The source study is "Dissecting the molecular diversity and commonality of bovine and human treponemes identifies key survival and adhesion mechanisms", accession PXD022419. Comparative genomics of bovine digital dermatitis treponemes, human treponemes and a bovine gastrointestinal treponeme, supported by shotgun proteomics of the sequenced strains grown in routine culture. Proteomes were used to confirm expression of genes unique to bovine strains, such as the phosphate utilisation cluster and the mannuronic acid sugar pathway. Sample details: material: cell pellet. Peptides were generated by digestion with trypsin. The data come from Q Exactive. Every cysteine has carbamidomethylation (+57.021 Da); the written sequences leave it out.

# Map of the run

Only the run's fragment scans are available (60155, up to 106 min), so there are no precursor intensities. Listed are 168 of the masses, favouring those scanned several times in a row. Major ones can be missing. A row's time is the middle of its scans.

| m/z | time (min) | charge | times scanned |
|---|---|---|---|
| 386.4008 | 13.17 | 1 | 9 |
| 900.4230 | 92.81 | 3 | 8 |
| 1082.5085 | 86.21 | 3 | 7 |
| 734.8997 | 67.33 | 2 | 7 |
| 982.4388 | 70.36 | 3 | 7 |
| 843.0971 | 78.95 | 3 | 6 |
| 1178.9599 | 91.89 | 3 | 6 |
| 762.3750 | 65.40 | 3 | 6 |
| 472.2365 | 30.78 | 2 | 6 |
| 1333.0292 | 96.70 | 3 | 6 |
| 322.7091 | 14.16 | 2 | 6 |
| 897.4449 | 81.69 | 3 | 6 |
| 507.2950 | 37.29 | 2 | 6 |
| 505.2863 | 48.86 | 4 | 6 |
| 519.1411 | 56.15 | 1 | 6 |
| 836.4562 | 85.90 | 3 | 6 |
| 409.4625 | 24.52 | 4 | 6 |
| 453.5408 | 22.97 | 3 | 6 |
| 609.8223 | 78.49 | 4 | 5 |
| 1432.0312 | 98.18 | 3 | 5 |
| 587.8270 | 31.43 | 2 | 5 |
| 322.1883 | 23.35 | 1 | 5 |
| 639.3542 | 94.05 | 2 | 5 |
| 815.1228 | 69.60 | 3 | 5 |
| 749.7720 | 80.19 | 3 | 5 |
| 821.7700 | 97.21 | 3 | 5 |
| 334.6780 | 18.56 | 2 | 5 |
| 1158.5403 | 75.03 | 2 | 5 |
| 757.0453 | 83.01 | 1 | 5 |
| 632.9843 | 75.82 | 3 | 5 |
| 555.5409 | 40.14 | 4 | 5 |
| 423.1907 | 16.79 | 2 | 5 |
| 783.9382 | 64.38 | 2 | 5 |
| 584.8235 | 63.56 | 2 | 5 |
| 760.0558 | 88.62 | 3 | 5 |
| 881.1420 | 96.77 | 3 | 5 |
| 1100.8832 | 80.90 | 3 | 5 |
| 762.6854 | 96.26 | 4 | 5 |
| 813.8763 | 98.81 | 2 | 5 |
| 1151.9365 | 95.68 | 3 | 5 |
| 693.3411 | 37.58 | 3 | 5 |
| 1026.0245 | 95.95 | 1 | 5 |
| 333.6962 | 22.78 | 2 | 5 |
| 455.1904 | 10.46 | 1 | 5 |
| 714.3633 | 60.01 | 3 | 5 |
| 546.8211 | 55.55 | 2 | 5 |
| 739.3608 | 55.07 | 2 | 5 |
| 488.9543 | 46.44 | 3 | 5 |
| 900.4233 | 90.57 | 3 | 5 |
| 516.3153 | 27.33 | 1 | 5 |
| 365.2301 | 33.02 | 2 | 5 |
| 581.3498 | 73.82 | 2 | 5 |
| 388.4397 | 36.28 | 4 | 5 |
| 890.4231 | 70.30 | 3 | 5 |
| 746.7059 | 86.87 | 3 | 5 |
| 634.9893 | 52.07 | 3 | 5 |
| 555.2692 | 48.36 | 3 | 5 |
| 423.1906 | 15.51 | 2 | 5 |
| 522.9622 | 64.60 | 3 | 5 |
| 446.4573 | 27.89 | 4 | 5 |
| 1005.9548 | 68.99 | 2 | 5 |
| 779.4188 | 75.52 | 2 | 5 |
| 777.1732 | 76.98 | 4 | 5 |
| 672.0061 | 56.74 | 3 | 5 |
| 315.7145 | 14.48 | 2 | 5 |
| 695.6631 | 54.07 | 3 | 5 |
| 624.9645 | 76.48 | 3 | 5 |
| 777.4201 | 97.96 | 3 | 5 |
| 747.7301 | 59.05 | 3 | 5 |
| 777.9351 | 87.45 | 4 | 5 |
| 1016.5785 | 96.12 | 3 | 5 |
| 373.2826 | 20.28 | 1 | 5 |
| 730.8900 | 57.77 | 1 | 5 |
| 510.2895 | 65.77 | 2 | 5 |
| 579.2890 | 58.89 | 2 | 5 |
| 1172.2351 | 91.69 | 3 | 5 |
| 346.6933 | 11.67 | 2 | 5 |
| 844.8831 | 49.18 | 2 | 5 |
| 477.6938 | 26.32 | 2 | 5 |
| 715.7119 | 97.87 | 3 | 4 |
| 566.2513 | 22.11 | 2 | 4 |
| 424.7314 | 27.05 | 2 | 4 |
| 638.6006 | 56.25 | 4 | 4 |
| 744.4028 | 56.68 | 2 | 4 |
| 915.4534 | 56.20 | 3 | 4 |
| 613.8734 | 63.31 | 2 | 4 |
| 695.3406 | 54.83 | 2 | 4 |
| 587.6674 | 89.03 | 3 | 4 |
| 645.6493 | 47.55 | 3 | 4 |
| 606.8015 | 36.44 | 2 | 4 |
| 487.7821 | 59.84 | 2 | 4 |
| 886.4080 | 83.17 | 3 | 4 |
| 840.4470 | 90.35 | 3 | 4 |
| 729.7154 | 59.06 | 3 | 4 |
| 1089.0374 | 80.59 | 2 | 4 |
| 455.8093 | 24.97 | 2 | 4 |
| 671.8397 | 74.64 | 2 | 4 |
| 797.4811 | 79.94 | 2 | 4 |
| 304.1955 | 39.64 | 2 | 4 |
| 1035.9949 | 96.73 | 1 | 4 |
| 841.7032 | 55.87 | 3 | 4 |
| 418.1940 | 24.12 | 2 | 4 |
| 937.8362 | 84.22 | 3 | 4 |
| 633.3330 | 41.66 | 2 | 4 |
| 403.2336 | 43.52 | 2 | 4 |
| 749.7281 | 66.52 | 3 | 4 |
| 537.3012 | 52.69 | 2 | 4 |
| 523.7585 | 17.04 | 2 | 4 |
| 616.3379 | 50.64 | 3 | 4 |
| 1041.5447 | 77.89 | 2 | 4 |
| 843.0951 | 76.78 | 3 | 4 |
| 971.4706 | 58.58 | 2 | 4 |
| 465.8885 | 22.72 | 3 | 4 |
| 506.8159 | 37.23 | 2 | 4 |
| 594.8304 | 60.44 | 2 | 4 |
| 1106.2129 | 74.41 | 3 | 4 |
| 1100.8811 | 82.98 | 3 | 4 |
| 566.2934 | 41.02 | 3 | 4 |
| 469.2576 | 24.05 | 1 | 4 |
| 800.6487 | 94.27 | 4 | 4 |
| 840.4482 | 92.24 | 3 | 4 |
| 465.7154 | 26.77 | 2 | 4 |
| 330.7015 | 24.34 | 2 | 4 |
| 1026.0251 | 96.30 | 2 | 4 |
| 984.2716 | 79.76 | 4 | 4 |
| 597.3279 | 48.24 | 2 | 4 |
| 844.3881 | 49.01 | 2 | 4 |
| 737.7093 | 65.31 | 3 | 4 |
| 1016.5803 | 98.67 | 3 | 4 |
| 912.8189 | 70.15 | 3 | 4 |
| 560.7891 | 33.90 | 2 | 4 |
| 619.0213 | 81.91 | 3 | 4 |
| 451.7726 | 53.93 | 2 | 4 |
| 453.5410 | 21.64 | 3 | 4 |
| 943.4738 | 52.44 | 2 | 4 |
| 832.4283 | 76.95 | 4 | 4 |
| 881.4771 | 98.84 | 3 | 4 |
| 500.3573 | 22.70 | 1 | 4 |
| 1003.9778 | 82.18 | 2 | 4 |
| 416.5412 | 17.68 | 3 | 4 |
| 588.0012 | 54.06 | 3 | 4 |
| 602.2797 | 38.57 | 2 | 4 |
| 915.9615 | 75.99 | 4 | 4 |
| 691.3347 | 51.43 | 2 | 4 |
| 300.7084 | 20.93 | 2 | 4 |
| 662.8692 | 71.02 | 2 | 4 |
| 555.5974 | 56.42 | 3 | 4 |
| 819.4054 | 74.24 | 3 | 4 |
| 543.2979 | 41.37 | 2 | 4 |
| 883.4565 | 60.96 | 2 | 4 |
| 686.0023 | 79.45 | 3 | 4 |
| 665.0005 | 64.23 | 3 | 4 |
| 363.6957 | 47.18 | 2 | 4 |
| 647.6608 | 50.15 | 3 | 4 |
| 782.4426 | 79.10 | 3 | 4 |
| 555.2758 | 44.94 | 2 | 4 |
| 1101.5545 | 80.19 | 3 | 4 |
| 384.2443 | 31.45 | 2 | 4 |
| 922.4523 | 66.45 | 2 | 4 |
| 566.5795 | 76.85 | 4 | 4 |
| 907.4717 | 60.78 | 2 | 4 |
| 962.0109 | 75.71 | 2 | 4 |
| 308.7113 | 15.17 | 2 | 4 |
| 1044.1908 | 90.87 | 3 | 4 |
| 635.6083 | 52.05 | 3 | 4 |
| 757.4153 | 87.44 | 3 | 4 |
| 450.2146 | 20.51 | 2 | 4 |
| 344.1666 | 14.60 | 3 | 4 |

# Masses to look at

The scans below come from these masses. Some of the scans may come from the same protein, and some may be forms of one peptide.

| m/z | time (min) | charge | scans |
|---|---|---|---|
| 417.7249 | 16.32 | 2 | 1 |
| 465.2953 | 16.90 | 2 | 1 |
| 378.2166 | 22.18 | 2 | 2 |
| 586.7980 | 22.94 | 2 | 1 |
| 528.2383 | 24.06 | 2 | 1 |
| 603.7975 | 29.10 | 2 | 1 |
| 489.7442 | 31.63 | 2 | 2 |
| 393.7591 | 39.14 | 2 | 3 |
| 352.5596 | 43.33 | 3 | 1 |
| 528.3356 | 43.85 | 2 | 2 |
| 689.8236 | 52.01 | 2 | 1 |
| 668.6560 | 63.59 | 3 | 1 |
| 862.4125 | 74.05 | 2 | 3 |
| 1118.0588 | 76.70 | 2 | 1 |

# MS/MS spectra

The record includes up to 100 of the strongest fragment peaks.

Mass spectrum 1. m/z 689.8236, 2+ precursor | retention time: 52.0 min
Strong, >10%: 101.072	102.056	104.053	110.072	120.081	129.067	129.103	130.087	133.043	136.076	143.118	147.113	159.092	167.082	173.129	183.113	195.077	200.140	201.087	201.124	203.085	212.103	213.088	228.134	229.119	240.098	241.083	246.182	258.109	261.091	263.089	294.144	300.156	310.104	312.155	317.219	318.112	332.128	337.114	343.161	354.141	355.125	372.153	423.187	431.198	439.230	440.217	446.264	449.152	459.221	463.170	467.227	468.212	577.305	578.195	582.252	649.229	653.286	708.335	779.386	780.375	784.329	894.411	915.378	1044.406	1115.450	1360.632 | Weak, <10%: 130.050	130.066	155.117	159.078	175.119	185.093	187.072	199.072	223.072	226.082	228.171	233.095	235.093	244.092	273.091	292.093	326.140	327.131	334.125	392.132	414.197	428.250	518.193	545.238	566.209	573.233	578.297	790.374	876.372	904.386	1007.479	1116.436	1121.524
Possible sequences:
1. QENIDAMMEAVK: very high
Assignments: y1+ (147.113), y2+ (246.182), y3+ (317.219), y4+ (446.264), y5+ (577.305), y6+ (708.335), y7+ (779.386), y8+ (894.411), y10+ (1121.524), b2+ (258.109), b3+ (372.153), y1-H2O+ (129.103), y1-NH3+ (130.087), y2-H2O+ (228.171), y4-H2O+ (428.250), b2-H2O+ (240.098), b2-NH3+ (241.083), b3-H2O+ (354.141), b3-NH3+ (355.125), b4-H2O+ (467.227), b4-NH3+ (468.212), b5-H2O+ (582.252), b6-H2O+ (653.286), b7-H2O+ (784.329), b8-H2O+ (915.378), b9-H2O+ (1044.406), b10-H2O+ (1115.450), b10-NH3+ (1116.436), a1+ (101.072), DA-CO internal (159.078), DA internal (187.072), NI-CO internal (200.140), EA internal (201.087), ID-CO internal (201.124), AM internal (203.085), EN-H2O internal (226.082), NI internal (228.134), ID internal (229.119), ME-CO internal (233.095), MM-CO internal (235.093), EN internal (244.092), ME internal (261.091), MM internal (263.089), IDA internal (300.156), DAM internal (318.112), MEA internal (332.128), AMM internal (334.125), NID internal (343.161), MME internal (392.132), NIDA internal (414.197), IDAM internal (431.198), DAMM internal (449.152), AMME internal (463.170), immonium E (102.056), immonium M (104.053)

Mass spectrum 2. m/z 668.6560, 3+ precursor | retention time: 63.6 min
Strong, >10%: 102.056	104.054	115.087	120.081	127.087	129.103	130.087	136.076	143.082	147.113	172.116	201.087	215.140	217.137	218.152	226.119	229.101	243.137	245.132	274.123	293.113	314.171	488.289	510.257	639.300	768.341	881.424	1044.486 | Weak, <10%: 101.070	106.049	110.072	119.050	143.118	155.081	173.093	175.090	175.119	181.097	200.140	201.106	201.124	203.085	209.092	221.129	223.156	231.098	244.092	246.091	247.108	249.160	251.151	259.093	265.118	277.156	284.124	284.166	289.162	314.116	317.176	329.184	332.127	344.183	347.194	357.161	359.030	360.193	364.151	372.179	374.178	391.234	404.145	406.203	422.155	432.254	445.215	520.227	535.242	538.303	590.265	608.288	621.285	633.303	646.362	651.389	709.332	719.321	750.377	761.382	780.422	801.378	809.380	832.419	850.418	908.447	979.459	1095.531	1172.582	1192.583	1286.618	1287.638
Possible sequences:
1. AAMIEAMNKYIEEYEAK: very high
Assignments: y1+ (147.113), y2+ (218.152), y3+ (347.194), y4+ (510.257), y5+ (639.300), y6+ (768.341), y7+ (881.424), y8+ (1044.486), y9+ (1172.582), y10+ (1286.618), y11++ (709.332), y13++ (809.380), b2+ (143.082), b3+ (274.123), y1-H2O+ (129.103), y1-NH3+ (130.087), y2-H2O+ (200.140), y2-NH3+ (201.124), y3-H2O+ (329.184), y5-H2O+ (621.285), a2+ (115.087), EA-CO internal (173.093), AM-CO internal (175.090), EA internal (201.087), AM internal (203.085), MI-CO internal (217.137), MI internal (245.132), MN internal (246.091), YI-CO internal (249.160), EE internal (259.093), EY-CO internal (265.118), YI internal (277.156), EY internal (293.113), EAM-H2O internal (314.116), IEA internal (314.171), EAM internal (332.127), YEA internal (364.151), IEE internal (372.179), MIE internal (374.178), EEY-H2O internal (404.145), EEY internal (422.155), AMIE internal (445.215), YIEE internal (535.242), immonium E (102.056), immonium M (104.054), immonium Y (136.076)
Probably mixed in: TELINELPADEEISIYR [z=3] - y1+ (175.119), b2+ (231.098), b3+ (344.183), y4+ (538.303), y6+ (780.422), y9+ (1095.531), y10+ (1192.583)

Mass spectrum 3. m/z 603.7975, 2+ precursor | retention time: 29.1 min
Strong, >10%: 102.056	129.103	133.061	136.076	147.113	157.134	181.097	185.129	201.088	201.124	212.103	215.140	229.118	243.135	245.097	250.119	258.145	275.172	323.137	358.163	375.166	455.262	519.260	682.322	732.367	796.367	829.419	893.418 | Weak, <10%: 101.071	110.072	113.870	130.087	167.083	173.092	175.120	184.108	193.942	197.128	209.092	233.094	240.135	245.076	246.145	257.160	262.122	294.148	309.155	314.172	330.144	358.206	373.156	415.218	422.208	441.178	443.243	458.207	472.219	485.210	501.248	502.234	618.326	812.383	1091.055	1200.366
Possible sequences:
1. LAEPNYPM[Oxidation]QK: very high
Assignments: y1+ (147.113), y2+ (275.172), y3+ (422.208), y4+ (519.260), y5+ (682.322), y6+ (796.367), y7+ (893.418), b2+ (185.129), b3+ (314.172), y1-H2O+ (129.103), y1-NH3+ (130.087), y2-H2O+ (257.160), y2-NH3+ (258.145), y3-CH4SO+ (358.206), y4-CH4SO+ (455.262), y4-H2O+ (501.248), y4-NH3+ (502.234), y5-CH4SO+ (618.326), y6-CH4SO+ (732.367), y7-CH4SO+ (829.419), a2+ (157.134), AE-CO internal (173.092), PN-CO internal (184.108), AE internal (201.088), PN internal (212.103), PM[Oxidation] internal (245.097), PM[Oxidation]Q internal (373.156), PNY internal (375.166), PNYP internal (472.219), immonium Q (101.071), immonium E (102.056), immonium Y (136.076)

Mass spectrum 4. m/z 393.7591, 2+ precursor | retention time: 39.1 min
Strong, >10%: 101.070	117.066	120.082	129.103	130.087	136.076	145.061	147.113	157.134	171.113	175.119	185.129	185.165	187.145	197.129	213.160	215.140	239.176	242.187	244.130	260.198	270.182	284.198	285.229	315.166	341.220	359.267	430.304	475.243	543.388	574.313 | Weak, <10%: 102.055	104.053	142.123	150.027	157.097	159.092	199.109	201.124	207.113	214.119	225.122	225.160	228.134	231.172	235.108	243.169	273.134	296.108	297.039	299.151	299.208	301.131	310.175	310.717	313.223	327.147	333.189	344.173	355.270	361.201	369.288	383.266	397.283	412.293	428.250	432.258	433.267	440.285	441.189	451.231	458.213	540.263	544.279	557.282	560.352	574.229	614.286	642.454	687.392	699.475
Possible sequences:
1. SGVIAVLK: very high
Assignments: y1+ (147.113), y2+ (260.198), y3+ (359.267), y4+ (430.304), y5+ (543.388), y6+ (642.454), y7+ (699.475), b2+ (145.061), b3+ (244.130), b5+ (428.250), y1-H2O+ (129.103), y1-NH3+ (130.087), y2-H2O+ (242.187), y2-NH3+ (243.169), y4-H2O+ (412.293), y6-NH3++ (313.223), a2+ (117.066), GVI internal (270.182), VIA internal (284.198), GVIA internal (341.220), VIAV internal (383.266), IAVL internal (397.283)

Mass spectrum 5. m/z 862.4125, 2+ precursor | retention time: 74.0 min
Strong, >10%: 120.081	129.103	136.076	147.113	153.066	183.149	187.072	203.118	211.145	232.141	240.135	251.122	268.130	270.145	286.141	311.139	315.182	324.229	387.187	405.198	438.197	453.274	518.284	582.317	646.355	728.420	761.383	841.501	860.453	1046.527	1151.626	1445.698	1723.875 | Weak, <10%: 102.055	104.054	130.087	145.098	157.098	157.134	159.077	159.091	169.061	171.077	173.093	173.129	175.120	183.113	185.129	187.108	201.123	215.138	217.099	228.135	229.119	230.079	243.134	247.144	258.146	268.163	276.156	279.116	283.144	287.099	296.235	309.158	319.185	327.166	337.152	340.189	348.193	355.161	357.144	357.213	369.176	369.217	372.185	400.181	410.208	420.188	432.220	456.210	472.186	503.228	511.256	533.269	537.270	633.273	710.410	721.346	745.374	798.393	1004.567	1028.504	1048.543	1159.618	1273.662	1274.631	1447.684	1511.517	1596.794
Possible sequences:
1. FMGDNIWVDLTAEGR: very high
Assignments: y1+ (175.120), y2+ (232.141), y4+ (432.220), y5+ (533.269), y6+ (646.355), y7+ (761.383), y8+ (860.453), y9+ (1046.527), y10+ (1159.618), y11+ (1273.662), y13+ (1445.698), b2+ (279.116), y7-H2O++ (372.185), y9-H2O+ (1028.504), a2+ (251.122), GDN internal (287.099), GDNI internal (400.181), immonium E (102.055), immonium M (104.054), immonium F (120.081), immonium W (159.091)
Probably mixed in: EGVSTVFYIPLIEEK [z=2] - y1+ (147.113), b2+ (187.072), y2+ (276.156), b3+ (286.141), y3+ (405.198), y4+ (518.284), y6+ (728.420), y7+ (841.501), y8+ (1004.567)

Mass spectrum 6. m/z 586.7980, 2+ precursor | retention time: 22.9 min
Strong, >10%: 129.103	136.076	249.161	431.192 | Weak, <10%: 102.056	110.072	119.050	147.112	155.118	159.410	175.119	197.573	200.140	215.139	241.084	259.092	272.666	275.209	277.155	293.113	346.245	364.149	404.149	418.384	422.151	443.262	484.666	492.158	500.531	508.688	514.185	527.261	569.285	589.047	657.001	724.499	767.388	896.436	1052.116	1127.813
Possible sequences:
1. YIEEYEAKK: very high
Assignments: y1+ (147.112), y2+ (275.209), y3+ (346.245), y6+ (767.388), y7+ (896.436), b2+ (277.155), y1-H2O+ (129.103), a2+ (249.161), AK internal (200.140), EE-H2O internal (241.084), EE internal (259.092), EY internal (293.113), YEA internal (364.149), immonium E (102.056), immonium Y (136.076)

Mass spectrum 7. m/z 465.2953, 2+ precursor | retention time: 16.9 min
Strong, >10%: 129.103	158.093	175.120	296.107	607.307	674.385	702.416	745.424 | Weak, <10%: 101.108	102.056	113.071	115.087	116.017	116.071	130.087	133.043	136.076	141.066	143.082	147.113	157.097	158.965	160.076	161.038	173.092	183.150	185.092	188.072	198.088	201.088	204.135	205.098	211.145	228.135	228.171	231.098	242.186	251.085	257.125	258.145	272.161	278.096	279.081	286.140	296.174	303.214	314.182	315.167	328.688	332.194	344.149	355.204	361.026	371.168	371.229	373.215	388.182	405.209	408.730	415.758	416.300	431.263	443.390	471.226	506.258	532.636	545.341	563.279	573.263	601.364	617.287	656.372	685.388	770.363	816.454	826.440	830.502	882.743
Possible sequences:
1. VKTGIVQGK: very high
Assignments: y1+ (147.113), y2+ (204.135), y3+ (332.194), y4+ (431.263), y6+ (601.364), y7+ (702.416), y8+ (830.502), y8++ (415.758), b2+ (228.171), y1-H2O+ (129.103), y1-NH3+ (130.087), y3-H2O+ (314.182), y3-NH3+ (315.167), y7-NH3+ (685.388), b2-NH3+ (211.145), immonium K (101.108)
Probably mixed in: NAAEELKR [z=2] - y1+ (175.120), b3+ (257.125), y2+ (303.214), y3+ (416.300), y4+ (545.341), y5+ (674.385), y6+ (745.424), y7+ (816.454)

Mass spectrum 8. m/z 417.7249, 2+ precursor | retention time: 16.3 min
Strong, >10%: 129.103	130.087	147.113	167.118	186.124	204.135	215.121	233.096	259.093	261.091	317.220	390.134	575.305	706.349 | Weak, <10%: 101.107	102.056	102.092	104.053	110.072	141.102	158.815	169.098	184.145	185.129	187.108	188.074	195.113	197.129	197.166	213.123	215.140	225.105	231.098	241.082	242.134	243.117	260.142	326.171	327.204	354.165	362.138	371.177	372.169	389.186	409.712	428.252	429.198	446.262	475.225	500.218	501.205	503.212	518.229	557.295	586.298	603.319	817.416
Possible sequences:
1. KMEEIGK: very high
Assignments: y1+ (147.113), y2+ (204.135), y3+ (317.220), y4+ (446.262), y5+ (575.305), y6+ (706.349), b2+ (260.142), b3+ (389.186), b4+ (518.229), y1-H2O+ (129.103), y1-NH3+ (130.087), y2-H2O+ (186.124), y2-NH3+ (187.108), y4-H2O+ (428.252), y4-NH3++ (215.121), y5-H2O+ (557.295), b2-H2O+ (242.134), b2-NH3+ (243.117), b3-H2O+ (371.177), b4-H2O+ (500.218), b4-NH3+ (501.205), a1+ (101.107), EE-CO internal (231.098), ME-CO internal (233.096), EE-H2O internal (241.082), EE internal (259.093), ME internal (261.091), MEE internal (390.134), EEIG internal (429.198), immonium E (102.056), immonium M (104.053)

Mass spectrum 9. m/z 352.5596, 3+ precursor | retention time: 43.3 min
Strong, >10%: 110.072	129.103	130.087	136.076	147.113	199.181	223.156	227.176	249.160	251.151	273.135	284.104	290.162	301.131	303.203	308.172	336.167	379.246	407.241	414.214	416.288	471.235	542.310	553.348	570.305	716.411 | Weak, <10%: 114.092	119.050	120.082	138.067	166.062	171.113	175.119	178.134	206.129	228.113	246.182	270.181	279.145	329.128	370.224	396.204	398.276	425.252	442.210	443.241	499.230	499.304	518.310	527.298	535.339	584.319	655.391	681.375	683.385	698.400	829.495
Possible sequences:
1. LIIYHLGVK: very high
Assignments: y1+ (147.113), y2+ (246.182), y3+ (303.203), y4+ (416.288), y5+ (553.348), y6+ (716.411), y7+ (829.495), b2+ (227.176), y1-H2O+ (129.103), y1-NH3+ (130.087), y4-H2O+ (398.276), a2+ (199.181), LG internal (171.113), HL-CO internal (223.156), HL internal (251.151), LGV internal (270.181), YH-CO internal (273.135), YH internal (301.131), HLG internal (308.172), HLGV internal (407.241), IYH internal (414.214), YHLG internal (471.235), IIYH internal (527.298), immonium H (110.072), immonium Y (136.076)

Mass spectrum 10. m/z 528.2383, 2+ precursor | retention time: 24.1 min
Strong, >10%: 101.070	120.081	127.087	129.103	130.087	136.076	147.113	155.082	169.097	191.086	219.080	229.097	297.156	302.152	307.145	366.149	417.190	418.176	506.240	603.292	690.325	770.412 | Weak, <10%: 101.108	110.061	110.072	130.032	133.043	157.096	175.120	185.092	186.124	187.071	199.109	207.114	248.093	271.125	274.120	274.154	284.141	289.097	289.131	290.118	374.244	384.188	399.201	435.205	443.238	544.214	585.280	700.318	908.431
Possible sequences:
1. M[Oxidation]AFSPAQCK: very high
Assignments: y1+ (147.113), y2+ (307.145), y3+ (435.205), y4+ (506.240), y5+ (603.292), y5++ (302.152), y6+ (690.325), y8+ (908.431), b2+ (219.080), b3+ (366.149), y1-H2O+ (129.103), y1-NH3+ (130.087), y2-H2O+ (289.131), y2-NH3+ (290.118), y3-H2O+ (417.190), y3-NH3+ (418.176), b2-CH4SO+ (155.082), a2+ (191.086), SP-CO internal (157.096), PA internal (169.097), SP internal (185.092), QC internal (289.097), PAQ internal (297.156), SPAQ internal (384.188), immonium Q (101.070), immonium K (101.108), immonium F (120.081), immonium C(cam) (133.043)

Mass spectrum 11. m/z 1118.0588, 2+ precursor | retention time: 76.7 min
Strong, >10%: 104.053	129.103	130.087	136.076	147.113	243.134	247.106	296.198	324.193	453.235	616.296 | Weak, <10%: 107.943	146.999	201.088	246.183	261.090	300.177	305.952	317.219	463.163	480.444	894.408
Relative to scan 1, the neutral mass is about 856.47 Da heavier. The peaks in common include that scan's y1+, y2+, y3+ and y8+.
Possible sequences:
1. [Gln->pyro-Glu]-QVIEYLKQENIDAMMEAVK: high
Assignments: y1+ (147.113), y2+ (246.183), y3+ (317.219), y8+ (894.408), b3+ (324.193), b4+ (453.235), b5+ (616.296), y1-H2O+ (129.103), y1-NH3+ (130.087), a3+ (296.198), EA internal (201.088), IE internal (243.134), ME internal (261.090), immonium M (104.053), immonium Y (136.076)

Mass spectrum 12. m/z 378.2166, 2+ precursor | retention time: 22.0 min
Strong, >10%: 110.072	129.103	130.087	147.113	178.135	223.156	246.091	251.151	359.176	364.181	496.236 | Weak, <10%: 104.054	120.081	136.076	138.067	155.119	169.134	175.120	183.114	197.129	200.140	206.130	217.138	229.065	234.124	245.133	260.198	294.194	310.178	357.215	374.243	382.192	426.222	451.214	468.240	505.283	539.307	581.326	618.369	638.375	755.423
Possible sequences: not identified

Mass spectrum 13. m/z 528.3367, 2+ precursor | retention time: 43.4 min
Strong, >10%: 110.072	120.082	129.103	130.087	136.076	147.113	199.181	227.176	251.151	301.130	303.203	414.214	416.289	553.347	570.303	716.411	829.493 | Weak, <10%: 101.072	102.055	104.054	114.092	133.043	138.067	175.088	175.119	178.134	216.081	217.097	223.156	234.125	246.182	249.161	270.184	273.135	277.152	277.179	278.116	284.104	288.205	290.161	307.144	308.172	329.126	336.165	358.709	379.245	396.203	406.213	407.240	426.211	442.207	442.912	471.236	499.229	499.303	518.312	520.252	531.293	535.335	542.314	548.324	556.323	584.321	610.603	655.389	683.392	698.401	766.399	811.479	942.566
Same neutral mass as scan 9, at another charge and at about the same time. The peaks in common include scan 9's b2+, y1+, y2+, y3+, y4+, y5+, y6+ and y7+.
Possible sequences:
1. LIIYHLGVK: very high
Assignments: y1+ (147.113), y2+ (246.182), y3+ (303.203), y4+ (416.289), y5+ (553.347), y5++ (277.179), y6+ (716.411), y6++ (358.709), y7+ (829.493), b2+ (227.176), y1-H2O+ (129.103), y1-NH3+ (130.087), a2+ (199.181), HL-CO internal (223.156), HL internal (251.151), LGV internal (270.184), YH-CO internal (273.135), YH internal (301.130), HLG internal (308.172), HLGV internal (407.240), IYH internal (414.214), YHLG internal (471.236), immonium H (110.072), immonium Y (136.076)

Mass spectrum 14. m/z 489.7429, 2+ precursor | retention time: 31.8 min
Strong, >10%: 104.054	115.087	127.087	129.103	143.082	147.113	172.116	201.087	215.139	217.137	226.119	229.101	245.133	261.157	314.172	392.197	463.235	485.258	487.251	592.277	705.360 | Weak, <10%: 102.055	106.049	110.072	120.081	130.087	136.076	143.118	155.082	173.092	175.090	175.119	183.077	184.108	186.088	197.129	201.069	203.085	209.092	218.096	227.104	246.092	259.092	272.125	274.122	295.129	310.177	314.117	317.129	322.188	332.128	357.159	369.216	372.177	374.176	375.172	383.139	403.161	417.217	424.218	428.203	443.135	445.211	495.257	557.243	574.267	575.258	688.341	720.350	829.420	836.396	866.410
Compared with scan 2, this peptide measures about 1025.47 Da lighter. Shared peaks include that scan's b2+, b3+ and y1+.
Possible sequences:
1. AAMIEAMNK: very high
Assignments: y1+ (147.113), y2+ (261.157), y3+ (392.197), y4+ (463.235), y5+ (592.277), y6+ (705.360), y7+ (836.396), b2+ (143.082), b3+ (274.122), y1-H2O+ (129.103), y1-NH3+ (130.087), y3-NH3+ (375.172), y5-H2O+ (574.267), y6-NH3+ (688.341), a2+ (115.087), EA-CO internal (173.092), AM-CO internal (175.090), EA-H2O internal (183.077), EA internal (201.087), AM internal (203.085), MI-CO internal (217.137), MN-CO internal (218.096), MI internal (245.133), MN internal (246.092), EAM-H2O internal (314.117), IEA internal (314.172), AMN internal (317.129), EAM internal (332.128), MIE internal (374.176), AMIE internal (445.211), immonium E (102.055), immonium M (104.054)
Probably mixed in: IEEIANYK [z=2] - y2+ (310.177), b3+ (372.177), y3+ (424.218), b4+ (485.258), y4+ (495.257)

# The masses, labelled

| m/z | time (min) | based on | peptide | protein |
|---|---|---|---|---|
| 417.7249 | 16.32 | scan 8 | KMEEIGK | tsf |
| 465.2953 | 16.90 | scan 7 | VKTGIVQGK | tsf |
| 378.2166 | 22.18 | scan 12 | unknown | - |
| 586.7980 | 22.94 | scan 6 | YIEEYEAKK | Lipoprotein (A0A0B7GWM5) |
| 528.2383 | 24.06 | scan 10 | M[Oxidation]AFSPAQCK | Lipoprotein (A0A0B7GWM5) |
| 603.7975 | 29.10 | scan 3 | LAEPNYPM[Oxidation]QK | Lipoprotein (A0A0B7GWM5) |
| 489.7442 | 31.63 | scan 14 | AAMIEAMNK | Lipoprotein (A0A0B7GWM5) |
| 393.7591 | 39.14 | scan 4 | SGVIAVLK | tsf |
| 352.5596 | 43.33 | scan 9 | LIIYHLGVK | tsf |
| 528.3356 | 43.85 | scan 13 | LIIYHLGVK | tsf |
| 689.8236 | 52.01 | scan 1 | QENIDAMMEAVK | Lipoprotein (A0A0B7GWM5) |
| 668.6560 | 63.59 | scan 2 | AAMIEAMNKYIEEYEAK | Lipoprotein (A0A0B7GWM5) |
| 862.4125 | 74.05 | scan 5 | FMGDNIWVDLTAEGR | Lipoprotein (A0A0B7GWM5) |
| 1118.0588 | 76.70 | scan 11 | [Gln->pyro-Glu]-QVIEYLKQENIDAMMEAVK | Lipoprotein (A0A0B7GWM5) |

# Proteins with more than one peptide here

- Scans 1, 2, 3, 5, 6, 10, 11 and 14: 8 peptides of Lipoprotein (FUT82_13940, A0A0B7GWM5, Treponema phagedenis). These scans cover residues 27-36, 74-106 and 174-201 of its 236 residues.
- Scans 4, 7, 8, 9 and 13: 4 peptides of Elongation factor Ts (tsf, A0A0B7GS02, Treponema phagedenis). These scans cover residues 152-159, 220-228, 254-260 and 271-279 of its 279 residues.